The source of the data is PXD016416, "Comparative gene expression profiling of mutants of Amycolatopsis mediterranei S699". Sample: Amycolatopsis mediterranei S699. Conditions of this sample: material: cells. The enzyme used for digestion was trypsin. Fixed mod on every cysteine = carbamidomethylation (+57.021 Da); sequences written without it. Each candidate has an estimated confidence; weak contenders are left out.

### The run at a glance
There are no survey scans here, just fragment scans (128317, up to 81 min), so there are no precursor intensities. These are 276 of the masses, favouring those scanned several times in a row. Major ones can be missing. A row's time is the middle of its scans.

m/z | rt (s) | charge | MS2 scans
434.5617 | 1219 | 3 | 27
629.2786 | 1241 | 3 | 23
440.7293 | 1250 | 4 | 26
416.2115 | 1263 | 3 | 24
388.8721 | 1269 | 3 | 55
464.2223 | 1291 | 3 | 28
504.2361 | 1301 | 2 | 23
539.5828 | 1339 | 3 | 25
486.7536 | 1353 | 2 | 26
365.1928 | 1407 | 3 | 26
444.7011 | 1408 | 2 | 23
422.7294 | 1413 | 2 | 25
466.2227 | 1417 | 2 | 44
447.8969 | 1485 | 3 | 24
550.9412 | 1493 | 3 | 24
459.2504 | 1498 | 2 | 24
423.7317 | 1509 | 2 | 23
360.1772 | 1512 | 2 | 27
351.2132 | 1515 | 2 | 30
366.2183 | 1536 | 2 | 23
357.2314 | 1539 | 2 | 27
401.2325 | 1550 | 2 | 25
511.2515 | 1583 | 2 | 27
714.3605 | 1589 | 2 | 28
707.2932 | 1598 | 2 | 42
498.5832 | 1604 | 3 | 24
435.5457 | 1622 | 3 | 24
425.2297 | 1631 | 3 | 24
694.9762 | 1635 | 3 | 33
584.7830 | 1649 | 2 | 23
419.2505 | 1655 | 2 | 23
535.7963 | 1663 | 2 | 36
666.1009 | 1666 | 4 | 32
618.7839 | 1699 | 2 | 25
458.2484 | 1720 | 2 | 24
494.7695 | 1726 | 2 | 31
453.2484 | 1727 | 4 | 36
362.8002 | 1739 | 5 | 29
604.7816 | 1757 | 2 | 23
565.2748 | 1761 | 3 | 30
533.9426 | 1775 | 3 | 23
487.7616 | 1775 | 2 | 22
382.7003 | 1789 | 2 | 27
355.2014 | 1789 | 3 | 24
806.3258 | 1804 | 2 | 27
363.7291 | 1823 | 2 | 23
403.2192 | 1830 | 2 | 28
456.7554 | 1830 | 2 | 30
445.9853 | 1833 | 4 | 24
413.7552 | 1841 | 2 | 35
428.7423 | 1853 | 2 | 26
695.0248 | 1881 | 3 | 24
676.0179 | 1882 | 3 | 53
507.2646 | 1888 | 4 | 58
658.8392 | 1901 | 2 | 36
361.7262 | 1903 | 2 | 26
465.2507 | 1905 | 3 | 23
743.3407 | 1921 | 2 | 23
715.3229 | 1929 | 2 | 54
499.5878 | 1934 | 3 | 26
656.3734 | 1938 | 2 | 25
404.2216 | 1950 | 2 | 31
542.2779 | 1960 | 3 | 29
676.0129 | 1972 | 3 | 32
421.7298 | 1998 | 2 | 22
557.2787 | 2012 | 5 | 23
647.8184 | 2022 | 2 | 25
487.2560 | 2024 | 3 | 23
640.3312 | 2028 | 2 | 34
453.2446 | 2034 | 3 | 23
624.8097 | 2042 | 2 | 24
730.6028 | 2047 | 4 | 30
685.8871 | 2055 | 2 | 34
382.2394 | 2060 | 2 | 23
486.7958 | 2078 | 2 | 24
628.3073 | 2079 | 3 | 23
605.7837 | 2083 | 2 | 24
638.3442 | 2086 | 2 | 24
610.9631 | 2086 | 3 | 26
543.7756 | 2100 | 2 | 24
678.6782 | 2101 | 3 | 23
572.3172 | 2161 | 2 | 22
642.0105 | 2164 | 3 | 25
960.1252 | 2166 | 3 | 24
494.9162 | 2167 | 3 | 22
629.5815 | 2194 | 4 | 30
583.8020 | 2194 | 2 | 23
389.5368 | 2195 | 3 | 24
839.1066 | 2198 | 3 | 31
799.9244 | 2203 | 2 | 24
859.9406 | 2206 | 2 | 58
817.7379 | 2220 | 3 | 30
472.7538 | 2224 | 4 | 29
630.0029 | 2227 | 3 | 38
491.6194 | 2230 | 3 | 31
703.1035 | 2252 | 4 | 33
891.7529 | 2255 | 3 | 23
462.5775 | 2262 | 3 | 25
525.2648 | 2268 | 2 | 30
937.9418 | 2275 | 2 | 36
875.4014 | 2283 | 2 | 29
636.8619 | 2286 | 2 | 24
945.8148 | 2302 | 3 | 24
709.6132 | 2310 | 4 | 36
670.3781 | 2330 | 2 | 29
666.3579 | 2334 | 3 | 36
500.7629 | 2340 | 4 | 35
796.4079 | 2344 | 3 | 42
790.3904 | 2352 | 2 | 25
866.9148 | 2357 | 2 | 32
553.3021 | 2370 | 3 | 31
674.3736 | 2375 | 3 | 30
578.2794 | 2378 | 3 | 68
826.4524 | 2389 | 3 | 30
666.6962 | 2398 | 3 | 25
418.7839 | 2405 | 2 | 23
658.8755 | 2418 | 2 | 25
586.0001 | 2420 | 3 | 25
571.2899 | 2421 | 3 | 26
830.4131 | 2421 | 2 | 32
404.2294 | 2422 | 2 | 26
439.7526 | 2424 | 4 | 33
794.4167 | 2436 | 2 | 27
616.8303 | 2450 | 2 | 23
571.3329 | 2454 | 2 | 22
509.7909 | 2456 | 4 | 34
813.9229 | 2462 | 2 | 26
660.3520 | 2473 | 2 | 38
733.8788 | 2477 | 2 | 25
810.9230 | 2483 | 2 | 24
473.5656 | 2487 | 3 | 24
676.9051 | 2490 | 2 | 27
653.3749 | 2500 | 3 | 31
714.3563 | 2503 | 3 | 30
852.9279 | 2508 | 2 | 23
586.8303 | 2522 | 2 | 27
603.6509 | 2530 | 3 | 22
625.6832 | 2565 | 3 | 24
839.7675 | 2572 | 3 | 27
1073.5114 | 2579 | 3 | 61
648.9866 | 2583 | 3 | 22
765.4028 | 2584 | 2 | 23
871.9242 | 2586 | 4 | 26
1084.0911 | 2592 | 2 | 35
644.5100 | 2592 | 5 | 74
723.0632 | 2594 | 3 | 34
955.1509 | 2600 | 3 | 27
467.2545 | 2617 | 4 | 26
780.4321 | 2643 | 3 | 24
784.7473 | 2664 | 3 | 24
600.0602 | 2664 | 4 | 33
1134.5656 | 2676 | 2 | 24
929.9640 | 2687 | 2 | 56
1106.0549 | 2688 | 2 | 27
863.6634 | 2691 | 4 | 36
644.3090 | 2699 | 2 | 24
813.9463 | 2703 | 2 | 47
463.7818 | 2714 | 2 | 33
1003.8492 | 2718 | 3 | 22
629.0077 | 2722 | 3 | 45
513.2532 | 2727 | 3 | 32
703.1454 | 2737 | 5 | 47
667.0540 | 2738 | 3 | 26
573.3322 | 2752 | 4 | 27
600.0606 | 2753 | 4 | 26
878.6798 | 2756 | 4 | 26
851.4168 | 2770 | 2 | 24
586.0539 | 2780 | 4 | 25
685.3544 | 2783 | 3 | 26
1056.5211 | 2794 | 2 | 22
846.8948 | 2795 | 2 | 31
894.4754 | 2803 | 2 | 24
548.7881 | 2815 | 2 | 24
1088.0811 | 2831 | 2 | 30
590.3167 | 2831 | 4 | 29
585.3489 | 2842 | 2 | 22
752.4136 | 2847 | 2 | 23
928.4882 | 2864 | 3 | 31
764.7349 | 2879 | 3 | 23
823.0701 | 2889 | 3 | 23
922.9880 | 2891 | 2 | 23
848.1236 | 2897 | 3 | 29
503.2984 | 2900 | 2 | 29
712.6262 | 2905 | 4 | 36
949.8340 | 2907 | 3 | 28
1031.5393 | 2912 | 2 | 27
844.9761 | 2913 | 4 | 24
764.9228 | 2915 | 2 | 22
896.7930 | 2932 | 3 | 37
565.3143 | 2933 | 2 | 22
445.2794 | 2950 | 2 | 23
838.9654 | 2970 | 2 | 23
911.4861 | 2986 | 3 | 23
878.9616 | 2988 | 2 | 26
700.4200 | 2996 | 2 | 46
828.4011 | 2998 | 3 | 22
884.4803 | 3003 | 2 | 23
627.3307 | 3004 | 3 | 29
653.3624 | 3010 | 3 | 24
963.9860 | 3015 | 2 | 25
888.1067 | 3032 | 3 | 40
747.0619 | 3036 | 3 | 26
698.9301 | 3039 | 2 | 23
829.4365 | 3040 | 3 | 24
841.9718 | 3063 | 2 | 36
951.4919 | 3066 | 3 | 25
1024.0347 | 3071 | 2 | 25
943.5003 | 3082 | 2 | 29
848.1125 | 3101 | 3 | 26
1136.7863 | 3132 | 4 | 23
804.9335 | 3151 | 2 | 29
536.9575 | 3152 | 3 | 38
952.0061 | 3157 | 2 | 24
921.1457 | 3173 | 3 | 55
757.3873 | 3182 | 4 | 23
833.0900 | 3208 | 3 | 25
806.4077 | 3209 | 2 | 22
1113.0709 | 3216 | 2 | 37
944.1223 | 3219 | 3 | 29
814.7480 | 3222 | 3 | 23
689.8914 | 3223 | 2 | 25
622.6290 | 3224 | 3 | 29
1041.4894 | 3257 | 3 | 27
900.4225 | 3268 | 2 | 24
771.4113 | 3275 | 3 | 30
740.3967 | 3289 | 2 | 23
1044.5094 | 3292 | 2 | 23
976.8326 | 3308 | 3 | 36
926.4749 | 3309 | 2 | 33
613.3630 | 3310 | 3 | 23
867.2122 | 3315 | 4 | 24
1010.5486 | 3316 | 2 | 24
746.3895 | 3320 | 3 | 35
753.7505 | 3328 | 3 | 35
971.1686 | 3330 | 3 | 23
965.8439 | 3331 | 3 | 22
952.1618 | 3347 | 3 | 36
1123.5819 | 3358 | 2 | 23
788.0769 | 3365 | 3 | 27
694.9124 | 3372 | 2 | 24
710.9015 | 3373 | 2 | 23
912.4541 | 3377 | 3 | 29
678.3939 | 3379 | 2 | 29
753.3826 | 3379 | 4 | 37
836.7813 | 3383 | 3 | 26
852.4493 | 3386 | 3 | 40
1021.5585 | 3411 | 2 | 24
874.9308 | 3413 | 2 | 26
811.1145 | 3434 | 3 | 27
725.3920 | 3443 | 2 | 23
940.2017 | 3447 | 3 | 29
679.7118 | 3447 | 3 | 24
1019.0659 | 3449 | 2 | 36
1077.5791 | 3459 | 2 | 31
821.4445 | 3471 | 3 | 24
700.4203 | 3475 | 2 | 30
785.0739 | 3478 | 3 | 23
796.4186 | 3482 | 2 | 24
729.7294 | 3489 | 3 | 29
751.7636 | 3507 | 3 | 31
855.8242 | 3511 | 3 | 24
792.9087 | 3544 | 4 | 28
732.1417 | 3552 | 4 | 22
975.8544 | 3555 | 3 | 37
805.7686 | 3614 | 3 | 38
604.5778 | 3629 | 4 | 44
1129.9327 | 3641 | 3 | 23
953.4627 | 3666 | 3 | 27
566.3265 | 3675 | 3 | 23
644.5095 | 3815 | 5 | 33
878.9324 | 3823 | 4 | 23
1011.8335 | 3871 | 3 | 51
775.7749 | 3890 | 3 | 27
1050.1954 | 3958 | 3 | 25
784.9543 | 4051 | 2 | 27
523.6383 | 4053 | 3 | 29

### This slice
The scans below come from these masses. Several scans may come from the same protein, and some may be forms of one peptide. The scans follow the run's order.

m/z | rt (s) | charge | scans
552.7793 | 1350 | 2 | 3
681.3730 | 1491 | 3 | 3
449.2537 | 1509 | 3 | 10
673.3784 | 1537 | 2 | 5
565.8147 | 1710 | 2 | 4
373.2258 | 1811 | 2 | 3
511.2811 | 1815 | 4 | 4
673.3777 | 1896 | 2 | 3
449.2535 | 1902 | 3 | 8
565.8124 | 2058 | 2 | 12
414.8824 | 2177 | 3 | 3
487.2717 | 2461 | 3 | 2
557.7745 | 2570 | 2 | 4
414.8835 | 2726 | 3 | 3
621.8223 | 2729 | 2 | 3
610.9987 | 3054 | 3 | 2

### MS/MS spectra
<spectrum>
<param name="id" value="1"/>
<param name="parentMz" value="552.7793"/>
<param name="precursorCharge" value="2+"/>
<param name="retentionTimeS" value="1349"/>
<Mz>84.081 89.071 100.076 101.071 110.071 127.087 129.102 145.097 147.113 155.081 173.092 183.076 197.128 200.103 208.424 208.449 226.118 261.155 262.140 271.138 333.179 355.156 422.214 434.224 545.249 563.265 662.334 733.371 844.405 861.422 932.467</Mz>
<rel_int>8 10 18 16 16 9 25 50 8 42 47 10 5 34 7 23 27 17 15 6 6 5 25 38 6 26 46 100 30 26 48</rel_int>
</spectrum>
Likeliest peptide: ATAQAVETADK (0.99)
Peak annotations: 147.113: y(1) | 262.140: y(2) | 333.179: y(3) | 434.224: y(4) | 563.265: y(5) | 662.334: y(6) | 733.371: y(7) | 861.422: y(8) | 932.467: y(9) | 173.092: b(2) | 129.102: y(1)-18 | 844.405: y(8)-17 | 422.214: y(8)-18(2+) | 155.081: b(2)-18 | 226.118: b(3)-18 | 355.156: b(4)-17 | 145.097: a(2) | 200.103: internal AQ | 271.138: internal AQA | 84.081: imm K-17 | 101.071: imm Q

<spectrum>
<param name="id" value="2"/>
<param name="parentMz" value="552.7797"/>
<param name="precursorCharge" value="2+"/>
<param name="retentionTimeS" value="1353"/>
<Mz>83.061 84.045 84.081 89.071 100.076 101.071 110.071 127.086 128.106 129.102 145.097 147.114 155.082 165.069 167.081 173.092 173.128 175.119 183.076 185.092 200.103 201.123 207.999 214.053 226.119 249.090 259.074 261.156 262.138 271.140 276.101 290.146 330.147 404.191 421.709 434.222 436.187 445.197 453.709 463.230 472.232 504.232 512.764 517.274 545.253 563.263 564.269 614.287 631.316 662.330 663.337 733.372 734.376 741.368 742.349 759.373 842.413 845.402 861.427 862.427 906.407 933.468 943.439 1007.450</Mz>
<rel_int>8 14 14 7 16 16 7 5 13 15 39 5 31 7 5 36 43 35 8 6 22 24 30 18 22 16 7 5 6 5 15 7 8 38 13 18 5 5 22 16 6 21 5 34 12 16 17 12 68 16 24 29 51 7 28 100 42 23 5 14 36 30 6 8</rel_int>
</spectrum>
The same precursor as scan 1 and at about the same time. Recurring here: that scan's b(2), y(1), y(2), y(4), y(5), y(6), y(7) and y(8).
Likeliest peptide: ATAQAVETADK (0.99)
Peak annotations: 147.114: y(1) | 262.138: y(2) | 434.222: y(4) | 563.263: y(5) | 662.330: y(6) | 733.372: y(7) | 861.427: y(8) | 173.092: b(2) | 129.102: y(1)-18 | 545.253: y(5)-18 | 155.082: b(2)-18 | 226.119: b(3)-18 | 145.097: a(2) | 84.045: imm E-18 | 84.081: imm K-17 | 101.071: imm Q
Probably co-isolated: VTM[Oxidation]QNLNDR [z=2] - 175.119: y(1) | 201.123: b(2) | 290.146: y(2) | 517.274: y(4) | 631.316: y(5) | 759.373: y(6) | 906.407: y(7) | 1007.450: y(8)

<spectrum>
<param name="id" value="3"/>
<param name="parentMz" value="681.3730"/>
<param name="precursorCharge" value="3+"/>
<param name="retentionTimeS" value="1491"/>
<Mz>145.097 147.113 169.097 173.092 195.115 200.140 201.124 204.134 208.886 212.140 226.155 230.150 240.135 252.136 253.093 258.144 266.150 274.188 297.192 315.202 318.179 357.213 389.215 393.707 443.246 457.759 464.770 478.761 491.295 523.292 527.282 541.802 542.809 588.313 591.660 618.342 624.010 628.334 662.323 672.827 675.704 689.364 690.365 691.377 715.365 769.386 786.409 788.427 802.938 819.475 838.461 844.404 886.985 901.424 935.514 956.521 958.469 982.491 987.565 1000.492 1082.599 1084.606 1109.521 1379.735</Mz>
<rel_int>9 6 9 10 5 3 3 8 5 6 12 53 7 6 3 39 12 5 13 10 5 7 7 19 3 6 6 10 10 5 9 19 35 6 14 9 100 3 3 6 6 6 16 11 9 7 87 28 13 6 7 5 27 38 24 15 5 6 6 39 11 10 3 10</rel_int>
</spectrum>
Likeliest peptide: ATPPAPKPAEPAKPTAQANGK (0.99)
Peak annotations: 147.113: y(1) | 204.134: y(2) | 318.179: y(3) | 389.215: y(4) | 195.115: y(4)(2+) | 588.313: y(6) | 689.364: y(7) | 786.409: y(8) | 393.707: y(8)(2+) | 457.759: y(9)(2+) | 1082.599: y(11) | 541.802: y(11)(2+) | 1379.735: y(14) | 690.365: y(14)(2+) | 802.938: y(16)(2+) | 838.461: y(17)(2+) | 886.985: y(18)(2+) | 591.660: y(18)(3+) | 935.514: y(19)(2+) | 624.010: y(19)(3+) | 173.092: b(2) | 769.386: y(8)-17 | 252.136: b(3)-18 | 145.097: a(2) | 675.704: precursor-17(3+) | 266.150: internal PPA | 297.192: internal APK | 491.295: internal PPAPK | 523.292: internal PKPAE

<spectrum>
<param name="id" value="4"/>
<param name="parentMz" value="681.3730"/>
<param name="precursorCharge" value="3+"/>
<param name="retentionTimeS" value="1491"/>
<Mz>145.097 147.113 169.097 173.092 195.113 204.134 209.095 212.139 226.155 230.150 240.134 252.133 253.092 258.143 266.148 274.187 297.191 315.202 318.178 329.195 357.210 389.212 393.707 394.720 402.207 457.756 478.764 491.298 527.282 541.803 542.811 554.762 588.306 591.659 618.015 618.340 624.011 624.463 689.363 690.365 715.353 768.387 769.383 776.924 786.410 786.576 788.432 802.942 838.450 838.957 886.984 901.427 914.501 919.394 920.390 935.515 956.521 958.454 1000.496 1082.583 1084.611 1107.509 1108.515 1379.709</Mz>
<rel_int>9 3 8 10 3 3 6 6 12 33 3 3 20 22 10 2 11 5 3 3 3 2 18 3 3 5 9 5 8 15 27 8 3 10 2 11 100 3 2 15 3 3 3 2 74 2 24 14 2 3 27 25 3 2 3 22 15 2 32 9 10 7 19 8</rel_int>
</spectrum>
Same precursor as scan 3 and at about the same time. Shared peaks include scan 3's y(14), y(14)(2+), y(16)(2+), y(17)(2+), y(18)(2+), y(18)(3+), y(19)(2+) and y(19)(3+).
Likeliest peptide: ATPPAPKPAEPAKPTAQANGK (0.99)
Peak annotations: 147.113: y(1) | 204.134: y(2) | 318.178: y(3) | 389.212: y(4) | 195.113: y(4)(2+) | 588.306: y(6) | 689.363: y(7) | 786.410: y(8) | 393.707: y(8)(2+) | 914.501: y(9) | 457.756: y(9)(2+) | 1082.583: y(11) | 541.803: y(11)(2+) | 1379.709: y(14) | 690.365: y(14)(2+) | 802.942: y(16)(2+) | 838.450: y(17)(2+) | 886.984: y(18)(2+) | 591.659: y(18)(3+) | 935.515: y(19)(2+) | 624.011: y(19)(3+) | 173.092: b(2) | 768.387: y(8)-18 | 769.383: y(8)-17 | 252.133: b(3)-18 | 145.097: a(2) | 266.148: internal PPA | 297.191: internal APK | 491.298: internal PPAPK | 838.957: y(17)(2+) iso1

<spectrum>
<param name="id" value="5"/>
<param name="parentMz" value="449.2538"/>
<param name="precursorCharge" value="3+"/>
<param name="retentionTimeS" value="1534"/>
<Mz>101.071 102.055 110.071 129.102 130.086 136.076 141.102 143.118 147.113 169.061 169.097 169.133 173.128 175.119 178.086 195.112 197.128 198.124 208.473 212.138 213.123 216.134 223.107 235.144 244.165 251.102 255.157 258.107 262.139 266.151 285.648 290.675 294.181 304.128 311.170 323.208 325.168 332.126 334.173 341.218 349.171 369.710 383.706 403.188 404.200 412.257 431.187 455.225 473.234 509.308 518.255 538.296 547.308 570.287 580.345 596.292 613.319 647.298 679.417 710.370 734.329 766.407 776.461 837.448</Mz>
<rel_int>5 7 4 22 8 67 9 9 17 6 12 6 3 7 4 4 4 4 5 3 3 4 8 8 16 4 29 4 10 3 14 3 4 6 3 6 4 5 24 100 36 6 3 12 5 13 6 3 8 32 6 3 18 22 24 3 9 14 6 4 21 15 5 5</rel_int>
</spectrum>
Likeliest peptide: SKQEPPVAPAPPK (0.99)
Peak annotations: 147.113: y(1) | 244.165: y(2) | 341.218: y(3) | 412.257: y(4) | 509.308: y(5) | 255.157: y(5)(2+) | 580.345: y(6) | 290.675: y(6)(2+) | 679.417: y(7) | 776.461: y(8) | 216.134: b(2) | 473.234: b(4) | 570.287: b(5) | 285.648: b(5)(2+) | 334.173: b(6)(2+) | 766.407: b(7) | 383.706: b(7)(2+) | 837.448: b(8) | 129.102: y(1)-18 | 130.086: y(1)-17 | 323.208: y(3)-18 | 198.124: b(2)-18 | 455.225: b(4)-18 | 325.168: b(6)-18(2+) | 141.102: internal AP-28 | 169.097: internal AP | 169.133: internal PV-28 | 195.112: internal PP | 197.128: internal PV | 258.107: internal QE | 266.151: internal PAP | 294.181: internal PPV | 101.071: imm Q | 102.055: imm E

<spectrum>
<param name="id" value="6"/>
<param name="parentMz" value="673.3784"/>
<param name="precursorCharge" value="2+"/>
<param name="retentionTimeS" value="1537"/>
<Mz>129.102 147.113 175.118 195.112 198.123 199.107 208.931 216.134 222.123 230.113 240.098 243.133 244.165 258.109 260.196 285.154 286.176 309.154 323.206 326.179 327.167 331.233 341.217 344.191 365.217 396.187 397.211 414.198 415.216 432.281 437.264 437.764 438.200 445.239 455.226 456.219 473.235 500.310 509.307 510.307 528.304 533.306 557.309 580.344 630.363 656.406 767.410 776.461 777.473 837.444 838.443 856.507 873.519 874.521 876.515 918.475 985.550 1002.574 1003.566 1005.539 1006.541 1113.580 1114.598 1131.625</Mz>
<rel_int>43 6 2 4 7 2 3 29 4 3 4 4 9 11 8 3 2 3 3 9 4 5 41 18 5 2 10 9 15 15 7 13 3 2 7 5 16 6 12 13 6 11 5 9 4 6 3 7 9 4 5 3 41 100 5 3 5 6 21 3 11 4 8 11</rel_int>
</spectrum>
Same neutral mass as scan 5, in a different charge state and at about the same time. The peaks in common include scan 5's b(4), b(8), y(1), y(2), y(3), y(5), y(6) and y(8).
Likeliest peptide: SKQEPPVAPAPPK (0.99)
Peak annotations: 147.113: y(1) | 244.165: y(2) | 341.217: y(3) | 509.307: y(5) | 580.344: y(6) | 776.461: y(8) | 873.519: y(9) | 437.264: y(9)(2+) | 216.134: b(2) | 344.191: b(3) | 473.235: b(4) | 837.444: b(8) | 1005.539: b(10) | 129.102: y(1)-18 | 323.206: y(3)-18 | 198.123: b(2)-18 | 199.107: b(2)-17 | 326.179: b(3)-18 | 327.167: b(3)-17 | 455.226: b(4)-18 | 445.239: a(4) | 365.217: internal PPVA | 533.306: internal PPVAPA

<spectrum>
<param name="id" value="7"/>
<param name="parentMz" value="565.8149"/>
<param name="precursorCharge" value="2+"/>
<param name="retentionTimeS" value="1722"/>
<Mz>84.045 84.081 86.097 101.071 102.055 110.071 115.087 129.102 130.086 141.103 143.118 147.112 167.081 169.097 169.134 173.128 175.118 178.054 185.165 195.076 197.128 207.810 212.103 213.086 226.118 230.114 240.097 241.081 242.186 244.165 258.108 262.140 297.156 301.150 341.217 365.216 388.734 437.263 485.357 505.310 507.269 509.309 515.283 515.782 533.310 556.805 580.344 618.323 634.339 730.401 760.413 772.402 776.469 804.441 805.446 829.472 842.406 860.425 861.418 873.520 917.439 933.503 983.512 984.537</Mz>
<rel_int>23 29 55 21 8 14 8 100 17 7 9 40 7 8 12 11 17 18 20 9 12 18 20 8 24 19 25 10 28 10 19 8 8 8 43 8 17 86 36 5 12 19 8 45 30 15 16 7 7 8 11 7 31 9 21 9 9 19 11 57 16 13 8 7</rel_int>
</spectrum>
Relative to scan 5, this peptide measures about 215.12 Da lighter. Shared peaks include that scan's y(1), y(2), y(3), y(5), y(6) and y(8). Moved by the same mass: scan 5's b(4) to 258.108 (b(2) here).
Likeliest peptide: QEPPVAPAPPK (0.99)
Peak annotations: 147.112: y(1) | 244.165: y(2) | 341.217: y(3) | 509.309: y(5) | 580.344: y(6) | 776.469: y(8) | 388.734: y(8)(2+) | 873.520: y(9) | 437.263: y(9)(2+) | 258.108: b(2) | 129.102: y(1)-18 | 130.086: y(1)-17 | 240.097: b(2)-18 | 241.081: b(2)-17 | 772.402: b(8)-18 | 101.071: a(1) | 230.114: a(2) | 556.805: precursor-18(2+) | 365.216: internal PPVA | 533.310: internal PPVAPA | 84.045: imm E-18 | 84.081: imm K-17 | 102.055: imm E

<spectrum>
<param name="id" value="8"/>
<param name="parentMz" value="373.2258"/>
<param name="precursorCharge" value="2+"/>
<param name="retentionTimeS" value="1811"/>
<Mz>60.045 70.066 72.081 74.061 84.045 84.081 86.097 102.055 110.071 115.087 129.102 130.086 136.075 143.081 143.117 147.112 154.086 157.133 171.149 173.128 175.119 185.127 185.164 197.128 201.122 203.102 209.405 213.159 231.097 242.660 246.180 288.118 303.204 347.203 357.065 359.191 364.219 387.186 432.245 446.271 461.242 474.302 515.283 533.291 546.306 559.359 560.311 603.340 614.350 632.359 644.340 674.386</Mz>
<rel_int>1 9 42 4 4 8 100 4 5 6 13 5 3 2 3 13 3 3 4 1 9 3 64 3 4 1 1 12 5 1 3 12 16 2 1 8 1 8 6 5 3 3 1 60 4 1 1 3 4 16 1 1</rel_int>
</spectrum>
Likeliest peptide: LVTEGVK (0.99)
Peak annotations: 147.112: y(1) | 246.180: y(2) | 303.204: y(3) | 432.245: y(4) | 533.291: y(5) | 632.359: y(6) | 213.159: b(2) | 129.102: y(1)-18 | 130.086: y(1)-17 | 515.283: y(5)-18 | 614.350: y(6)-18 | 185.164: a(2) | 364.219: precursor-18(2+) | 173.128: internal VT-28 | 201.122: internal VT | 203.102: internal TE-28 | 231.097: internal TE | 288.118: internal TEG | 387.186: internal VTEG | 72.081: imm V | 74.061: imm T | 84.045: imm E-18 | 84.081: imm K-17 | 86.097: imm L/I | 102.055: imm E

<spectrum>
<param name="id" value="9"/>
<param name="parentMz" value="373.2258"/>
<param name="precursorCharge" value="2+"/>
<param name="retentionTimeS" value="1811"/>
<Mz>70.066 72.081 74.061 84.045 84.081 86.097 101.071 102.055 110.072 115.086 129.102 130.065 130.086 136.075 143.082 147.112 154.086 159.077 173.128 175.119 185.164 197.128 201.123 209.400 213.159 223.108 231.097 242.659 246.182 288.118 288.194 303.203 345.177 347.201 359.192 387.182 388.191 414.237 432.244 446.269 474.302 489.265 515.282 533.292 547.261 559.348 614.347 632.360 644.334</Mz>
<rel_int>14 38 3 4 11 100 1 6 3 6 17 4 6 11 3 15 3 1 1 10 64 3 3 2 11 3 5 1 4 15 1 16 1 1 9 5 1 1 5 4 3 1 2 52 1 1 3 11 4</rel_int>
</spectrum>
Same precursor as scan 8 and at about the same time. Shared peaks include scan 8's b(2), y(1), y(2), y(3), y(4), y(5) and y(6).
Likeliest peptide: LVTEGVK (0.99)
Peak annotations: 147.112: y(1) | 246.182: y(2) | 303.203: y(3) | 432.244: y(4) | 533.292: y(5) | 632.360: y(6) | 213.159: b(2) | 129.102: y(1)-18 | 130.086: y(1)-17 | 414.237: y(4)-18 | 515.282: y(5)-18 | 614.347: y(6)-18 | 185.164: a(2) | 173.128: internal VT-28 | 201.123: internal VT | 231.097: internal TE | 288.118: internal TEG | 72.081: imm V | 74.061: imm T | 84.045: imm E-18 | 84.081: imm K-17 | 86.097: imm L/I | 102.055: imm E

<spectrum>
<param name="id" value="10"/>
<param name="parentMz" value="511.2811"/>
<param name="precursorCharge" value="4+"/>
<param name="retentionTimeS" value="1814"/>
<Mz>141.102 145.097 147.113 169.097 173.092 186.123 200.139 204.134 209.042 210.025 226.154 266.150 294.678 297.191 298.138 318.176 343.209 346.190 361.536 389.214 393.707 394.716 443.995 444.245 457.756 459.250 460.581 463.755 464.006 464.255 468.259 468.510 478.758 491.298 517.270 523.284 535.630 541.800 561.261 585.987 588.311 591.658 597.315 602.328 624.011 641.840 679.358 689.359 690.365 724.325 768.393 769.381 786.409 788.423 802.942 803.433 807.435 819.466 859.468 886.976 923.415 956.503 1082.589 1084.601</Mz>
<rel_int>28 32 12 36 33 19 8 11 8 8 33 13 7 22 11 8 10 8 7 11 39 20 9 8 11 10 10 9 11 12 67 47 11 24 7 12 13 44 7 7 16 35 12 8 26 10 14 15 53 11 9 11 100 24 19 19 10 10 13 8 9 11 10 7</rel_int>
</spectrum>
The same neutral mass as scan 3, in a different charge state, but 5 min later. The peaks in common include that scan's y(9)(2+), y(11), y(11)(2+), y(14)(2+), y(16)(2+), y(18)(2+), y(18)(3+) and y(19)(3+).
Likeliest peptide: ATPPAPKPAEPAKPTAQANGK (0.99)
Peak annotations: 147.113: y(1) | 204.134: y(2) | 318.176: y(3) | 389.214: y(4) | 517.270: y(5) | 588.311: y(6) | 689.359: y(7) | 786.409: y(8) | 393.707: y(8)(2+) | 457.756: y(9)(2+) | 1082.589: y(11) | 541.800: y(11)(2+) | 361.536: y(11)(3+) | 641.840: y(13)(2+) | 690.365: y(14)(2+) | 460.581: y(14)(3+) | 802.942: y(16)(2+) | 535.630: y(16)(3+) | 886.976: y(18)(2+) | 591.658: y(18)(3+) | 443.995: y(18)(4+) | 624.011: y(19)(3+) | 468.259: y(19)(4+) | 173.092: b(2) | 186.123: y(2)-18 | 768.393: y(8)-18 | 769.381: y(8)-17 | 597.315: y(12)-18(2+) | 145.097: a(2) | 141.102: internal PA-28 | 169.097: internal PA | 200.139: internal AK | 226.154: internal PK | 266.150: internal PPA | 297.191: internal APK | 298.138: internal PAE | 491.298: internal PPAPK | 523.284: internal PKPAE | 444.245: y(18)(4+) iso1 | 468.510: y(19)(4+) iso1

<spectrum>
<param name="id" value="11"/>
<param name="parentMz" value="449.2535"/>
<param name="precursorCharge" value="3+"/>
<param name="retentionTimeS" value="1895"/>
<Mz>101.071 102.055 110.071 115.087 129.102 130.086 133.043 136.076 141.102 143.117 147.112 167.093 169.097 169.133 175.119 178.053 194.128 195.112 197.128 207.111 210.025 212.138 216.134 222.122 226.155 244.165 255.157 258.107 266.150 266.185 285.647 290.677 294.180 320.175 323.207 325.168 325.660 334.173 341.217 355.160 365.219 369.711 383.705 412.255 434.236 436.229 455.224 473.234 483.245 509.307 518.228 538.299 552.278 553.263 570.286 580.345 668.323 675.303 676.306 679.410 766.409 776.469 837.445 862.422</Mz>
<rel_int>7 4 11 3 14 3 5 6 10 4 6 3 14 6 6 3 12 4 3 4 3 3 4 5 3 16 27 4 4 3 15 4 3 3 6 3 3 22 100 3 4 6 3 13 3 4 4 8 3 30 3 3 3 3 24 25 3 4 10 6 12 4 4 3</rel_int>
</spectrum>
The same precursor as scan 5, but 6 min later. The peaks in common include scan 5's y(3), y(4), y(5), y(5)(2+), y(6), y(6)(2+), y(7) and y(8).
Likeliest peptide: SKQEPPVAPAPPK (0.99)
Peak annotations: 147.112: y(1) | 244.165: y(2) | 341.217: y(3) | 412.255: y(4) | 509.307: y(5) | 255.157: y(5)(2+) | 580.345: y(6) | 290.677: y(6)(2+) | 679.410: y(7) | 776.469: y(8) | 216.134: b(2) | 473.234: b(4) | 570.286: b(5) | 285.647: b(5)(2+) | 334.173: b(6)(2+) | 766.409: b(7) | 383.705: b(7)(2+) | 837.445: b(8) | 129.102: y(1)-18 | 130.086: y(1)-17 | 226.155: y(2)-18 | 323.207: y(3)-18 | 455.224: b(4)-18 | 552.278: b(5)-18 | 553.263: b(5)-17 | 325.168: b(6)-18(2+) | 325.660: b(6)-17(2+) | 141.102: internal AP-28 | 169.097: internal AP | 169.133: internal PV-28 | 195.112: internal PP | 197.128: internal PV | 258.107: internal QE | 266.150: internal PAP | 294.180: internal PPV | 355.160: internal QEP | 365.219: internal PPVA | 101.071: imm Q | 102.055: imm E

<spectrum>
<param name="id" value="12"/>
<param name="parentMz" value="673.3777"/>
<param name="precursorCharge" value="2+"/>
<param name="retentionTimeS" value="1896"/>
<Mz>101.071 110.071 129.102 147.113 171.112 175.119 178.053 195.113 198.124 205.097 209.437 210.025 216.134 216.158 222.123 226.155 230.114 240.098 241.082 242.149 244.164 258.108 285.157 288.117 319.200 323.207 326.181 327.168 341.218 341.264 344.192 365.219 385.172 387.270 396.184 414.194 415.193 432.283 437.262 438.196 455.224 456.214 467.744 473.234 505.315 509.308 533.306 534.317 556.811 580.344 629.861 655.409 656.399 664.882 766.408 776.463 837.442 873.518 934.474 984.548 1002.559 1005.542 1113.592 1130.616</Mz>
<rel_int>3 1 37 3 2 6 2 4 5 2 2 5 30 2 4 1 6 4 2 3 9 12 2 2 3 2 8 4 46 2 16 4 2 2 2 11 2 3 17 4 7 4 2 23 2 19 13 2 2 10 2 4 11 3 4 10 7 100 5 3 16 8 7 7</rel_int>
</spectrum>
The same neutral mass as scan 5, in a different charge state, but 6 min later. The peaks in common include scan 5's b(7), b(8), y(1), y(2), y(3), y(5), y(6) and y(8).
Likeliest peptide: SKQEPPVAPAPPK (0.99)
Peak annotations: 147.113: y(1) | 244.164: y(2) | 341.218: y(3) | 509.308: y(5) | 580.344: y(6) | 776.463: y(8) | 873.518: y(9) | 437.262: y(9)(2+) | 1002.559: y(10) | 1130.616: y(11) | 629.861: y(12)(2+) | 216.134: b(2) | 344.192: b(3) | 473.234: b(4) | 766.408: b(7) | 837.442: b(8) | 1005.542: b(10) | 129.102: y(1)-18 | 226.155: y(2)-18 | 323.207: y(3)-18 | 984.548: y(10)-18 | 1113.592: y(11)-17 | 556.811: y(11)-18(2+) | 198.124: b(2)-18 | 326.181: b(3)-18 | 327.168: b(3)-17 | 455.224: b(4)-18 | 171.112: internal VA | 195.113: internal PP | 230.114: internal QE-28 | 240.098: internal QE-18 | 258.108: internal QE | 365.219: internal PPVA | 533.306: internal PPVAPA | 101.071: imm Q

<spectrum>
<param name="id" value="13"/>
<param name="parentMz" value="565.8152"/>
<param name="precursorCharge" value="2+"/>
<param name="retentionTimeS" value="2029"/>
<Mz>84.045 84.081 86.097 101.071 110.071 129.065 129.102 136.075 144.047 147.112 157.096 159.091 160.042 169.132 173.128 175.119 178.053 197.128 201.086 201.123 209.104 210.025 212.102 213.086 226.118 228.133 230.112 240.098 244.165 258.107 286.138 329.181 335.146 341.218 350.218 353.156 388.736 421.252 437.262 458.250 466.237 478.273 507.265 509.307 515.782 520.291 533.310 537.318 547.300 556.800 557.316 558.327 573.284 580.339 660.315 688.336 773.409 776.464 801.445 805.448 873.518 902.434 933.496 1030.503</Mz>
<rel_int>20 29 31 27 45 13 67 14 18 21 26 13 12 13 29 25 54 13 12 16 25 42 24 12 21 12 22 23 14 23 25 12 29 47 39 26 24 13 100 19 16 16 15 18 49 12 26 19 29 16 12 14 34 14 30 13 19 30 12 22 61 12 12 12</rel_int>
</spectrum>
The same precursor as scan 7, but 5 min later. Shared peaks include that scan's y(2), y(3), y(5), y(6), y(8), y(8)(2+), y(9) and y(9)(2+).
Likeliest peptide: QEPPVAPAPPK (0.99)
Peak annotations: 147.112: y(1) | 244.165: y(2) | 341.218: y(3) | 509.307: y(5) | 580.339: y(6) | 776.464: y(8) | 388.736: y(8)(2+) | 873.518: y(9) | 437.262: y(9)(2+) | 258.107: b(2) | 129.102: y(1)-18 | 240.098: b(2)-18 | 101.071: a(1) | 230.112: a(2) | 533.310: internal PPVAPA | 84.045: imm E-18 | 84.081: imm K-17
Probably co-isolated: VGAEISPEEAK [z=2] - 157.096: b(2) | 228.133: b(3) | 573.284: y(5) | 660.315: y(6) | 1030.503: y(10)

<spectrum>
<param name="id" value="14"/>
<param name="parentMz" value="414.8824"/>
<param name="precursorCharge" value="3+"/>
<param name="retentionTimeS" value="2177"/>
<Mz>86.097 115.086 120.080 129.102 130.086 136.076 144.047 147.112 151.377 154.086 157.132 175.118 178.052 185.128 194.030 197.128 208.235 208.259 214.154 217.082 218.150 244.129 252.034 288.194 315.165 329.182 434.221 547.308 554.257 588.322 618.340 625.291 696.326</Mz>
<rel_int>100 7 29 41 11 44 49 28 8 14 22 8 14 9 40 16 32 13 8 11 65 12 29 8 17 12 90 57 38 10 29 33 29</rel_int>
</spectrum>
Likeliest peptide: KDFYAALSEAK (0.99)
Peak annotations: 147.112: y(1) | 218.150: y(2) | 434.221: y(4) | 547.308: y(5) | 618.340: y(6) | 244.129: b(2) | 554.257: b(4) | 625.291: b(5) | 696.326: b(6) | 129.102: y(1)-18 | 130.086: y(1)-17 | 329.182: y(3)-18 | 157.132: internal AL-28 | 185.128: internal AL | 217.082: internal SE | 86.097: imm L/I | 120.080: imm F | 136.076: imm Y

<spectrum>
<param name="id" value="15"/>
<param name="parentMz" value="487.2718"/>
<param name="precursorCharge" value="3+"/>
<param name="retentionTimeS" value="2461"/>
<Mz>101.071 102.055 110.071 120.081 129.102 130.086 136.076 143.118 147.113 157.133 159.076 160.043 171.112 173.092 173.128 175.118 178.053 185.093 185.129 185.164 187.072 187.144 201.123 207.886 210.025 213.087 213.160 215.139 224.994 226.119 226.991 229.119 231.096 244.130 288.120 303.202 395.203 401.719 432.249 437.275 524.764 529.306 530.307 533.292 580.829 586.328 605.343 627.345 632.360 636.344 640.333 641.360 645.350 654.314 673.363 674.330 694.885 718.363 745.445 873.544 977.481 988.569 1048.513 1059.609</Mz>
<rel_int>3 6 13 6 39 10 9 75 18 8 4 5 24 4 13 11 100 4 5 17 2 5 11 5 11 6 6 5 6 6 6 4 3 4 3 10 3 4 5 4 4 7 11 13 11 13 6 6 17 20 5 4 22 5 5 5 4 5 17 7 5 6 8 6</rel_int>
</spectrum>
Against scan 8, this peptide measures about 714.36 Da heavier. Shared peaks include that scan's y(1), y(3), y(4), y(5) and y(6).
Likeliest peptide: AVETADKLVTEGVK (0.99)
Peak annotations: 147.113: y(1) | 303.202: y(3) | 432.249: y(4) | 533.292: y(5) | 632.360: y(6) | 745.445: y(7) | 873.544: y(8) | 437.275: y(8)(2+) | 988.569: y(9) | 1059.609: y(10) | 530.307: y(10)(2+) | 580.829: y(11)(2+) | 645.350: y(12)(2+) | 694.885: y(13)(2+) | 171.112: b(2) | 129.102: y(1)-18 | 130.086: y(1)-17 | 636.344: y(12)-18(2+) | 143.118: a(2) | 159.076: internal AD-28 | 173.092: internal TA | 173.128: internal VT-28 | 185.164: internal LV-28 | 187.072: internal AD | 201.123: internal VT | 213.087: internal ET-18 | 213.160: internal LV | 229.119: internal VE | 231.096: internal ET | 244.130: internal DK | 288.120: internal TAD | 102.055: imm E

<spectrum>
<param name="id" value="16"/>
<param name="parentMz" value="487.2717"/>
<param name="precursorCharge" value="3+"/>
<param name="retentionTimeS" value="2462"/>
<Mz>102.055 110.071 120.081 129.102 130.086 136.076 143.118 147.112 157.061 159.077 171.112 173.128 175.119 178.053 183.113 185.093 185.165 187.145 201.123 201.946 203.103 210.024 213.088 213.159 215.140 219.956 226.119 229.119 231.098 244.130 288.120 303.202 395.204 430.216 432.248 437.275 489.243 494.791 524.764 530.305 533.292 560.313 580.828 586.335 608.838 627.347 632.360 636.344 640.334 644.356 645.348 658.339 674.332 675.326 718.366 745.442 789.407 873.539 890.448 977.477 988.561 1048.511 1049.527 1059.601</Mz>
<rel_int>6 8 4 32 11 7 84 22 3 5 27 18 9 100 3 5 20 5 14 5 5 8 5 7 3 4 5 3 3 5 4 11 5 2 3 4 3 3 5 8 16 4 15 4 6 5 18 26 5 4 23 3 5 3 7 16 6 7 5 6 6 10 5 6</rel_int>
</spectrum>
Same precursor as scan 15 and at about the same time. Shared peaks include that scan's y(7), y(8), y(8)(2+), y(9), y(10), y(10)(2+), y(11)(2+) and y(12)(2+).
Likeliest peptide: AVETADKLVTEGVK (0.99)
Peak annotations: 147.112: y(1) | 303.202: y(3) | 432.248: y(4) | 533.292: y(5) | 632.360: y(6) | 745.442: y(7) | 873.539: y(8) | 437.275: y(8)(2+) | 988.561: y(9) | 494.791: y(9)(2+) | 1059.601: y(10) | 530.305: y(10)(2+) | 580.828: y(11)(2+) | 645.348: y(12)(2+) | 171.112: b(2) | 129.102: y(1)-18 | 130.086: y(1)-17 | 636.344: y(12)-18(2+) | 143.118: a(2) | 173.128: internal VT-28 | 183.113: internal VT-18 | 185.165: internal LV-28 | 201.123: internal VT | 203.103: internal ET-28 | 213.088: internal ET-18 | 213.159: internal LV | 229.119: internal VE | 231.098: internal ET | 244.130: internal DK | 288.120: internal TAD | 102.055: imm E

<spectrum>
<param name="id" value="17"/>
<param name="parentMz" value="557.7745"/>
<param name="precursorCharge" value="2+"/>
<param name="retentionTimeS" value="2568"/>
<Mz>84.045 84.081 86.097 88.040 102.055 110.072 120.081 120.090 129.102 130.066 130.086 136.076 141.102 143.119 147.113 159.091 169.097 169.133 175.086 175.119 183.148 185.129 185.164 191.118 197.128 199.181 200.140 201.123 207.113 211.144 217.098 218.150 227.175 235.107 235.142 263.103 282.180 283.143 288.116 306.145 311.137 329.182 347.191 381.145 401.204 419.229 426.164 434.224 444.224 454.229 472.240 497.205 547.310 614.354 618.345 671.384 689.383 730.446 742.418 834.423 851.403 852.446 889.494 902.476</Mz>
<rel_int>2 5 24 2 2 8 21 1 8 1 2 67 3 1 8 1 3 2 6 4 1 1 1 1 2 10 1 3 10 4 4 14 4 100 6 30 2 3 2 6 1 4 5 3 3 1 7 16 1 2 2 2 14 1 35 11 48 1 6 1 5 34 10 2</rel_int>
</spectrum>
Against scan 14, this peptide measures about 128.09 Da lighter. The peaks in common include that scan's y(1), y(2), y(4), y(5) and y(6). Shifted by that mass: that scan's b(4) to 426.164 (b(3) here), b(5) to 497.205 (b(4) here).
Likeliest peptide: DFYAALSEAK (0.99)
Peak annotations: 147.113: y(1) | 218.150: y(2) | 347.191: y(3) | 434.224: y(4) | 547.310: y(5) | 618.345: y(6) | 689.383: y(7) | 852.446: y(8) | 263.103: b(2) | 426.164: b(3) | 497.205: b(4) | 129.102: y(1)-18 | 130.086: y(1)-17 | 200.140: y(2)-18 | 201.123: y(2)-17 | 329.182: y(3)-18 | 88.040: a(1) | 235.107: a(2) | 185.129: internal AL | 283.143: internal FY-28 | 306.145: internal YAA | 311.137: internal FY | 401.204: internal ALSE | 419.229: internal YAAL | 84.045: imm E-18 | 84.081: imm K-17 | 86.097: imm L/I | 102.055: imm E | 120.081: imm F | 136.076: imm Y

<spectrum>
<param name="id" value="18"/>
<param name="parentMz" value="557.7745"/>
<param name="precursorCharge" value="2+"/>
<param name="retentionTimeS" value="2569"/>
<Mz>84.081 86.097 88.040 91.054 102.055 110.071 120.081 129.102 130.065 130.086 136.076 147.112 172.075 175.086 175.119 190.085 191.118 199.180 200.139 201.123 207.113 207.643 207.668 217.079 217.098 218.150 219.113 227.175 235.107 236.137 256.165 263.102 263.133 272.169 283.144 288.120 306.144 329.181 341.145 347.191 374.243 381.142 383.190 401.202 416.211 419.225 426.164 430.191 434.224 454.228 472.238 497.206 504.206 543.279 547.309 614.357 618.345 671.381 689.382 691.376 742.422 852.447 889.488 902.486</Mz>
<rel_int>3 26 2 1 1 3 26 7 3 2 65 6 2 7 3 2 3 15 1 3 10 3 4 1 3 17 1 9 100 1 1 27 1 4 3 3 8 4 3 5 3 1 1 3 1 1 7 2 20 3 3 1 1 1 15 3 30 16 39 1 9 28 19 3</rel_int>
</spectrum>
The same precursor as scan 17 and at about the same time. The peaks in common include that scan's y(1), y(2), y(3), y(4), y(5), y(6), y(7) and y(8).
Likeliest peptide: DFYAALSEAK (0.99)
Peak annotations: 147.112: y(1) | 218.150: y(2) | 347.191: y(3) | 434.224: y(4) | 547.309: y(5) | 618.345: y(6) | 689.382: y(7) | 852.447: y(8) | 263.102: b(2) | 426.164: b(3) | 497.206: b(4) | 129.102: y(1)-18 | 130.086: y(1)-17 | 200.139: y(2)-18 | 201.123: y(2)-17 | 329.181: y(3)-18 | 416.211: y(4)-18 | 88.040: a(1) | 235.107: a(2) | 256.165: internal AAL | 288.120: internal SEA | 306.144: internal YAA | 401.202: internal ALSE | 84.081: imm K-17 | 86.097: imm L/I | 102.055: imm E | 120.081: imm F | 136.076: imm Y
Probably co-isolated: LIFAGGTAIPR [z=2] - 175.119: y(1) | 227.175: b(2) | 374.243: b(3) | 614.357: y(6) | 671.381: y(7) | 742.422: y(8) | 889.488: y(9)

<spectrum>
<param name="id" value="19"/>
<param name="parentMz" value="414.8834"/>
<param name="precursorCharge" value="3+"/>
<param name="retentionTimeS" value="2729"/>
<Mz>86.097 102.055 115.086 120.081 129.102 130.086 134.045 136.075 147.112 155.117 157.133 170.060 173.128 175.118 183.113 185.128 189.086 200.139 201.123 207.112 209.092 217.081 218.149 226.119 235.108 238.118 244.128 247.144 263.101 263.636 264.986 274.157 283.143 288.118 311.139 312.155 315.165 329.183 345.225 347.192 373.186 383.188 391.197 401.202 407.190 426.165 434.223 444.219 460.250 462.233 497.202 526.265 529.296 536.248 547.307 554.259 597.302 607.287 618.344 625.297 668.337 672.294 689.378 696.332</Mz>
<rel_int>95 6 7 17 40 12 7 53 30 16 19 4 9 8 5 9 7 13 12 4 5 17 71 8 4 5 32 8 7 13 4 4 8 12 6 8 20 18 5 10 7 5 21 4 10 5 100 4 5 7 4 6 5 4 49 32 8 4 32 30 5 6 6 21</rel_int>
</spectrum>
The same precursor as scan 14, but 9 min later. The peaks in common include scan 14's b(4), b(5), b(6), y(1), y(2), y(4), y(5) and y(6).
Likeliest peptide: KDFYAALSEAK (0.99)
Peak annotations: 147.112: y(1) | 218.149: y(2) | 347.192: y(3) | 434.223: y(4) | 547.307: y(5) | 274.157: y(5)(2+) | 618.344: y(6) | 689.378: y(7) | 244.128: b(2) | 391.197: b(3) | 554.259: b(4) | 625.297: b(5) | 696.332: b(6) | 129.102: y(1)-18 | 130.086: y(1)-17 | 200.139: y(2)-18 | 201.123: y(2)-17 | 329.183: y(3)-18 | 529.296: y(5)-18 | 226.119: b(2)-18 | 373.186: b(3)-18 | 536.248: b(4)-18 | 607.287: b(5)-18 | 526.265: a(4) | 597.302: a(5) | 668.337: a(6) | 157.133: internal AL-28 | 185.128: internal AL | 189.086: internal SE-28 | 207.112: internal YA-28 | 217.081: internal SE | 235.108: internal YA | 263.101: internal DF | 283.143: internal FY-28 | 288.118: internal SEA | 311.139: internal FY | 401.202: internal ALSE | 426.165: internal DFY | 497.202: internal DFYA | 86.097: imm L/I | 102.055: imm E | 120.081: imm F | 136.075: imm Y

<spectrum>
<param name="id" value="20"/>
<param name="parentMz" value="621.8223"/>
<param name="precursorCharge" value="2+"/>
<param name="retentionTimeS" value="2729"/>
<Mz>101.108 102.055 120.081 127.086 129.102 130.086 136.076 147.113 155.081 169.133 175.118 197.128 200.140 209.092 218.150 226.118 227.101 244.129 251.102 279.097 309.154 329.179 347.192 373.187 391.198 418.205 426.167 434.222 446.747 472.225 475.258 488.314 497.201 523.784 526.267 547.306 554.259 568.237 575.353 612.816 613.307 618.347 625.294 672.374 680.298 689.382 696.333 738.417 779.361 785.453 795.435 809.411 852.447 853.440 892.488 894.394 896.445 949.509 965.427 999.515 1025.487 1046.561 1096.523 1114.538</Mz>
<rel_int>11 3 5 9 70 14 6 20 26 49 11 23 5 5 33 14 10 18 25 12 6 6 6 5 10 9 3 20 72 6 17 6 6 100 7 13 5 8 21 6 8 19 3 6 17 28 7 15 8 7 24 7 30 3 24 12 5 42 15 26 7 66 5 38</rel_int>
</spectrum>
Same neutral mass as scan 19, in a different charge state and at about the same time. The peaks in common include scan 19's b(6), y(1), y(2), y(3), y(4), y(5), y(6) and y(7).
Likeliest peptide: KDFYAALSEAK (0.99)
Peak annotations: 147.113: y(1) | 218.150: y(2) | 347.192: y(3) | 434.222: y(4) | 547.306: y(5) | 618.347: y(6) | 689.382: y(7) | 852.447: y(8) | 999.515: y(9) | 1114.538: y(10) | 244.129: b(2) | 391.198: b(3) | 554.259: b(4) | 625.294: b(5) | 696.333: b(6) | 809.411: b(7) | 896.445: b(8) | 1025.487: b(9) | 1096.523: b(10) | 129.102: y(1)-18 | 130.086: y(1)-17 | 200.140: y(2)-18 | 329.179: y(3)-18 | 418.205: y(8)-17(2+) | 226.118: b(2)-18 | 227.101: b(2)-17 | 373.187: b(3)-18 | 101.108: a(1) | 526.267: a(4) | 612.816: precursor-18(2+) | 613.307: precursor-17(2+) | 426.167: internal DFY | 497.201: internal DFYA | 102.055: imm E | 120.081: imm F | 136.076: imm Y
Probably co-isolated: PVPGPGYSITVR [z=2] - 175.118: y(1) | 197.128: b(2) | 488.314: y(4) | 575.353: y(5) | 738.417: y(6) | 795.435: y(7) | 892.488: y(8) | 949.509: y(9) | 1046.561: y(10)

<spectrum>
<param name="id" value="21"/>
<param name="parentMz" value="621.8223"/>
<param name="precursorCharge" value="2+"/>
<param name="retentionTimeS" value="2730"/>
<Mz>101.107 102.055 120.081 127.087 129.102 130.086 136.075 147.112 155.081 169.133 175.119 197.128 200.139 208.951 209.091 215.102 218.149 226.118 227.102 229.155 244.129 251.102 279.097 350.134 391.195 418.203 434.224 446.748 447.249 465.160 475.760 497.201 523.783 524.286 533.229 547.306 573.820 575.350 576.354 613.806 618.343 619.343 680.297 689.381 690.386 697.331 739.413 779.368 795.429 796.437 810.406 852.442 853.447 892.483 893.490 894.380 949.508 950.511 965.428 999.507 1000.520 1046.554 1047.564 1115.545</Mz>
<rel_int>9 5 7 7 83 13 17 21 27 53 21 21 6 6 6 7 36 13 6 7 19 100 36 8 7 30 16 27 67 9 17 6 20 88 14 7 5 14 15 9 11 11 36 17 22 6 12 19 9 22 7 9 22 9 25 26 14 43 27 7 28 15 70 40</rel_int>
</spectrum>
The same precursor as scan 20 and at about the same time. Recurring here: that scan's y(1), y(2), y(4), y(5), y(6), y(7), y(8) and y(9).
Likeliest peptide: KDFYAALSEAK (0.99)
Peak annotations: 147.112: y(1) | 218.149: y(2) | 434.224: y(4) | 547.306: y(5) | 618.343: y(6) | 689.381: y(7) | 852.442: y(8) | 999.507: y(9) | 244.129: b(2) | 391.195: b(3) | 129.102: y(1)-18 | 130.086: y(1)-17 | 200.139: y(2)-18 | 226.118: b(2)-18 | 227.102: b(2)-17 | 101.107: a(1) | 102.055: imm E | 120.081: imm F | 136.075: imm Y
Probably co-isolated: PVPGPGYSITVR [z=2] - 175.119: y(1) | 197.128: b(2) | 575.350: y(5) | 795.429: y(7) | 892.483: y(8) | 949.508: y(9) | 1046.554: y(10)

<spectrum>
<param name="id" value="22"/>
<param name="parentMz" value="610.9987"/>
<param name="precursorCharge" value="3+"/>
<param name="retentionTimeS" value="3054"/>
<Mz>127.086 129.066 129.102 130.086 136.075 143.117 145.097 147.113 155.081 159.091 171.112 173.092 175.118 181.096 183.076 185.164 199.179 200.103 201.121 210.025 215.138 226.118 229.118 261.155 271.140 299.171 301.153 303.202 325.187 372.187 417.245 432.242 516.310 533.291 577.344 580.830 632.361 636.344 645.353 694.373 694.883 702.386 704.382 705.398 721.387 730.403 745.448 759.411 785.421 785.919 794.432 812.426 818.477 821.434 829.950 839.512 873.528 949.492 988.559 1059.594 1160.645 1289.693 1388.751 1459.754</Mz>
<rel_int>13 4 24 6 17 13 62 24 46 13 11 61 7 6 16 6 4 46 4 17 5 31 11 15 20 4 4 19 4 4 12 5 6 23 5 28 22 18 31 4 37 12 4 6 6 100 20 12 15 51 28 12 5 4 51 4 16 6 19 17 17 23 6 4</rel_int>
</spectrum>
Compared with scan 15, the neutral mass is about 371.18 Da heavier. The peaks in common include scan 15's y(5), y(6), y(7), y(9), y(10), y(11)(2+), y(12)(2+) and y(13)(2+).
Likeliest peptide: ATAQAVETADKLVTEGVK (0.99)
Peak annotations: 147.113: y(1) | 303.202: y(3) | 432.242: y(4) | 533.291: y(5) | 632.361: y(6) | 745.448: y(7) | 988.559: y(9) | 1059.594: y(10) | 1160.645: y(11) | 580.830: y(11)(2+) | 1289.693: y(12) | 645.353: y(12)(2+) | 1388.751: y(13) | 694.883: y(13)(2+) | 730.403: y(14)(2+) | 794.432: y(15)(2+) | 829.950: y(16)(2+) | 173.092: b(2) | 372.187: b(4) | 129.102: y(1)-18 | 130.086: y(1)-17 | 636.344: y(12)-18(2+) | 785.421: y(15)-18(2+) | 785.919: y(15)-17(2+) | 821.434: y(16)-17(2+) | 155.081: b(2)-18 | 226.118: b(3)-18 | 145.097: a(2) | 143.117: internal AV-28 | 171.112: internal AV | 200.103: internal AQ | 201.121: internal VT | 229.118: internal VE | 271.140: internal AQA | 299.171: internal QAV

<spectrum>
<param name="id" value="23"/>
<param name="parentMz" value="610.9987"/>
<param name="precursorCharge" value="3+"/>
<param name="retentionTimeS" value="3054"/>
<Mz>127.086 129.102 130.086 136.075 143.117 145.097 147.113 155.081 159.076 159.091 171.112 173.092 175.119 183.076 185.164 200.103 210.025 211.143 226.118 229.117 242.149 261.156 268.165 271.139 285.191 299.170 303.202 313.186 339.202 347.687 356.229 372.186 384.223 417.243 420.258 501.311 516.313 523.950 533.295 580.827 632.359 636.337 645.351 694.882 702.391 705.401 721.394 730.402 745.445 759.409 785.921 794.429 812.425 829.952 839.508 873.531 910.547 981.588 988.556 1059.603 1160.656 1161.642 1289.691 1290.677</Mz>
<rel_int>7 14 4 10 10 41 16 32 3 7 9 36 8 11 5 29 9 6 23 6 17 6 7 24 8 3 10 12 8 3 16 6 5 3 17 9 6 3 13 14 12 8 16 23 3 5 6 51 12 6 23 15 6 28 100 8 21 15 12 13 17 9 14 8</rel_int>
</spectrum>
Same precursor as scan 22 and at about the same time. Shared peaks include scan 22's y(11), y(11)(2+), y(12), y(12)(2+), y(13)(2+), y(14)(2+), y(15)(2+) and y(16)(2+).
Likeliest peptide: ATAQAVETADKLVTEGVK (0.99)
Peak annotations: 147.113: y(1) | 303.202: y(3) | 533.295: y(5) | 632.359: y(6) | 745.445: y(7) | 873.531: y(8) | 988.556: y(9) | 1059.603: y(10) | 1160.656: y(11) | 580.827: y(11)(2+) | 1289.691: y(12) | 645.351: y(12)(2+) | 694.882: y(13)(2+) | 730.402: y(14)(2+) | 794.429: y(15)(2+) | 829.952: y(16)(2+) | 173.092: b(2) | 372.186: b(4) | 129.102: y(1)-18 | 130.086: y(1)-17 | 285.191: y(3)-18 | 636.337: y(12)-18(2+) | 721.394: y(14)-18(2+) | 785.921: y(15)-17(2+) | 155.081: b(2)-18 | 226.118: b(3)-18 | 145.097: a(2) | 143.117: internal AV-28 | 171.112: internal AV | 200.103: internal AQ | 229.117: internal VE | 271.139: internal AQA | 299.170: internal QAV

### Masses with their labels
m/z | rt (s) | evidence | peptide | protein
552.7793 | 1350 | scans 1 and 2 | ATAQAVETADK | Uncharacterized protein (A0A9R0U4E8)
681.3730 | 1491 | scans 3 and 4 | ATPPAPKPAEPAKPTAQANGK | Uncharacterized protein (A0A9R0U4E8)
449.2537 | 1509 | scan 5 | SKQEPPVAPAPPK | Uncharacterized protein (A0A9R0U4E8)
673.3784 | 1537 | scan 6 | SKQEPPVAPAPPK | Uncharacterized protein (A0A9R0U4E8)
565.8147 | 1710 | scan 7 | QEPPVAPAPPK | Uncharacterized protein (A0A9R0U4E8)
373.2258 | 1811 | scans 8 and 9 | LVTEGVK | Uncharacterized protein (A0A9R0U4E8)
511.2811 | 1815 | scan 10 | ATPPAPKPAEPAKPTAQANGK | Uncharacterized protein (A0A9R0U4E8)
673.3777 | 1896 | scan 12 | SKQEPPVAPAPPK | Uncharacterized protein (A0A9R0U4E8)
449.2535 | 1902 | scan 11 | SKQEPPVAPAPPK | Uncharacterized protein (A0A9R0U4E8)
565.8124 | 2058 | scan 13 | QEPPVAPAPPK | Uncharacterized protein (A0A9R0U4E8)
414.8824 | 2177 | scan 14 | KDFYAALSEAK | Uncharacterized protein (A0A9R0U4E8)
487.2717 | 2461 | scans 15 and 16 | AVETADKLVTEGVK | Uncharacterized protein (A0A9R0U4E8)
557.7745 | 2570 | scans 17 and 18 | DFYAALSEAK | Uncharacterized protein (A0A9R0U4E8)
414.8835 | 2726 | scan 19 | KDFYAALSEAK | Uncharacterized protein (A0A9R0U4E8)
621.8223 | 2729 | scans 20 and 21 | KDFYAALSEAK | Uncharacterized protein (A0A9R0U4E8)
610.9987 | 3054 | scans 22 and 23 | ATAQAVETADKLVTEGVK | Uncharacterized protein (A0A9R0U4E8)

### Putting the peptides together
- Scans 1, 2, 3, 4, 5, 6, 7, 8, 9, 10, 11, 12, 13, 14, 15, 16, 17, 18, 19, 20, 21, 22 and 23: 9 peptides of Uncharacterized protein (RAM_00170, A0A9R0U4E8). These scans cover residues 4-21, 93-103 and 134-167 of its 178 residues.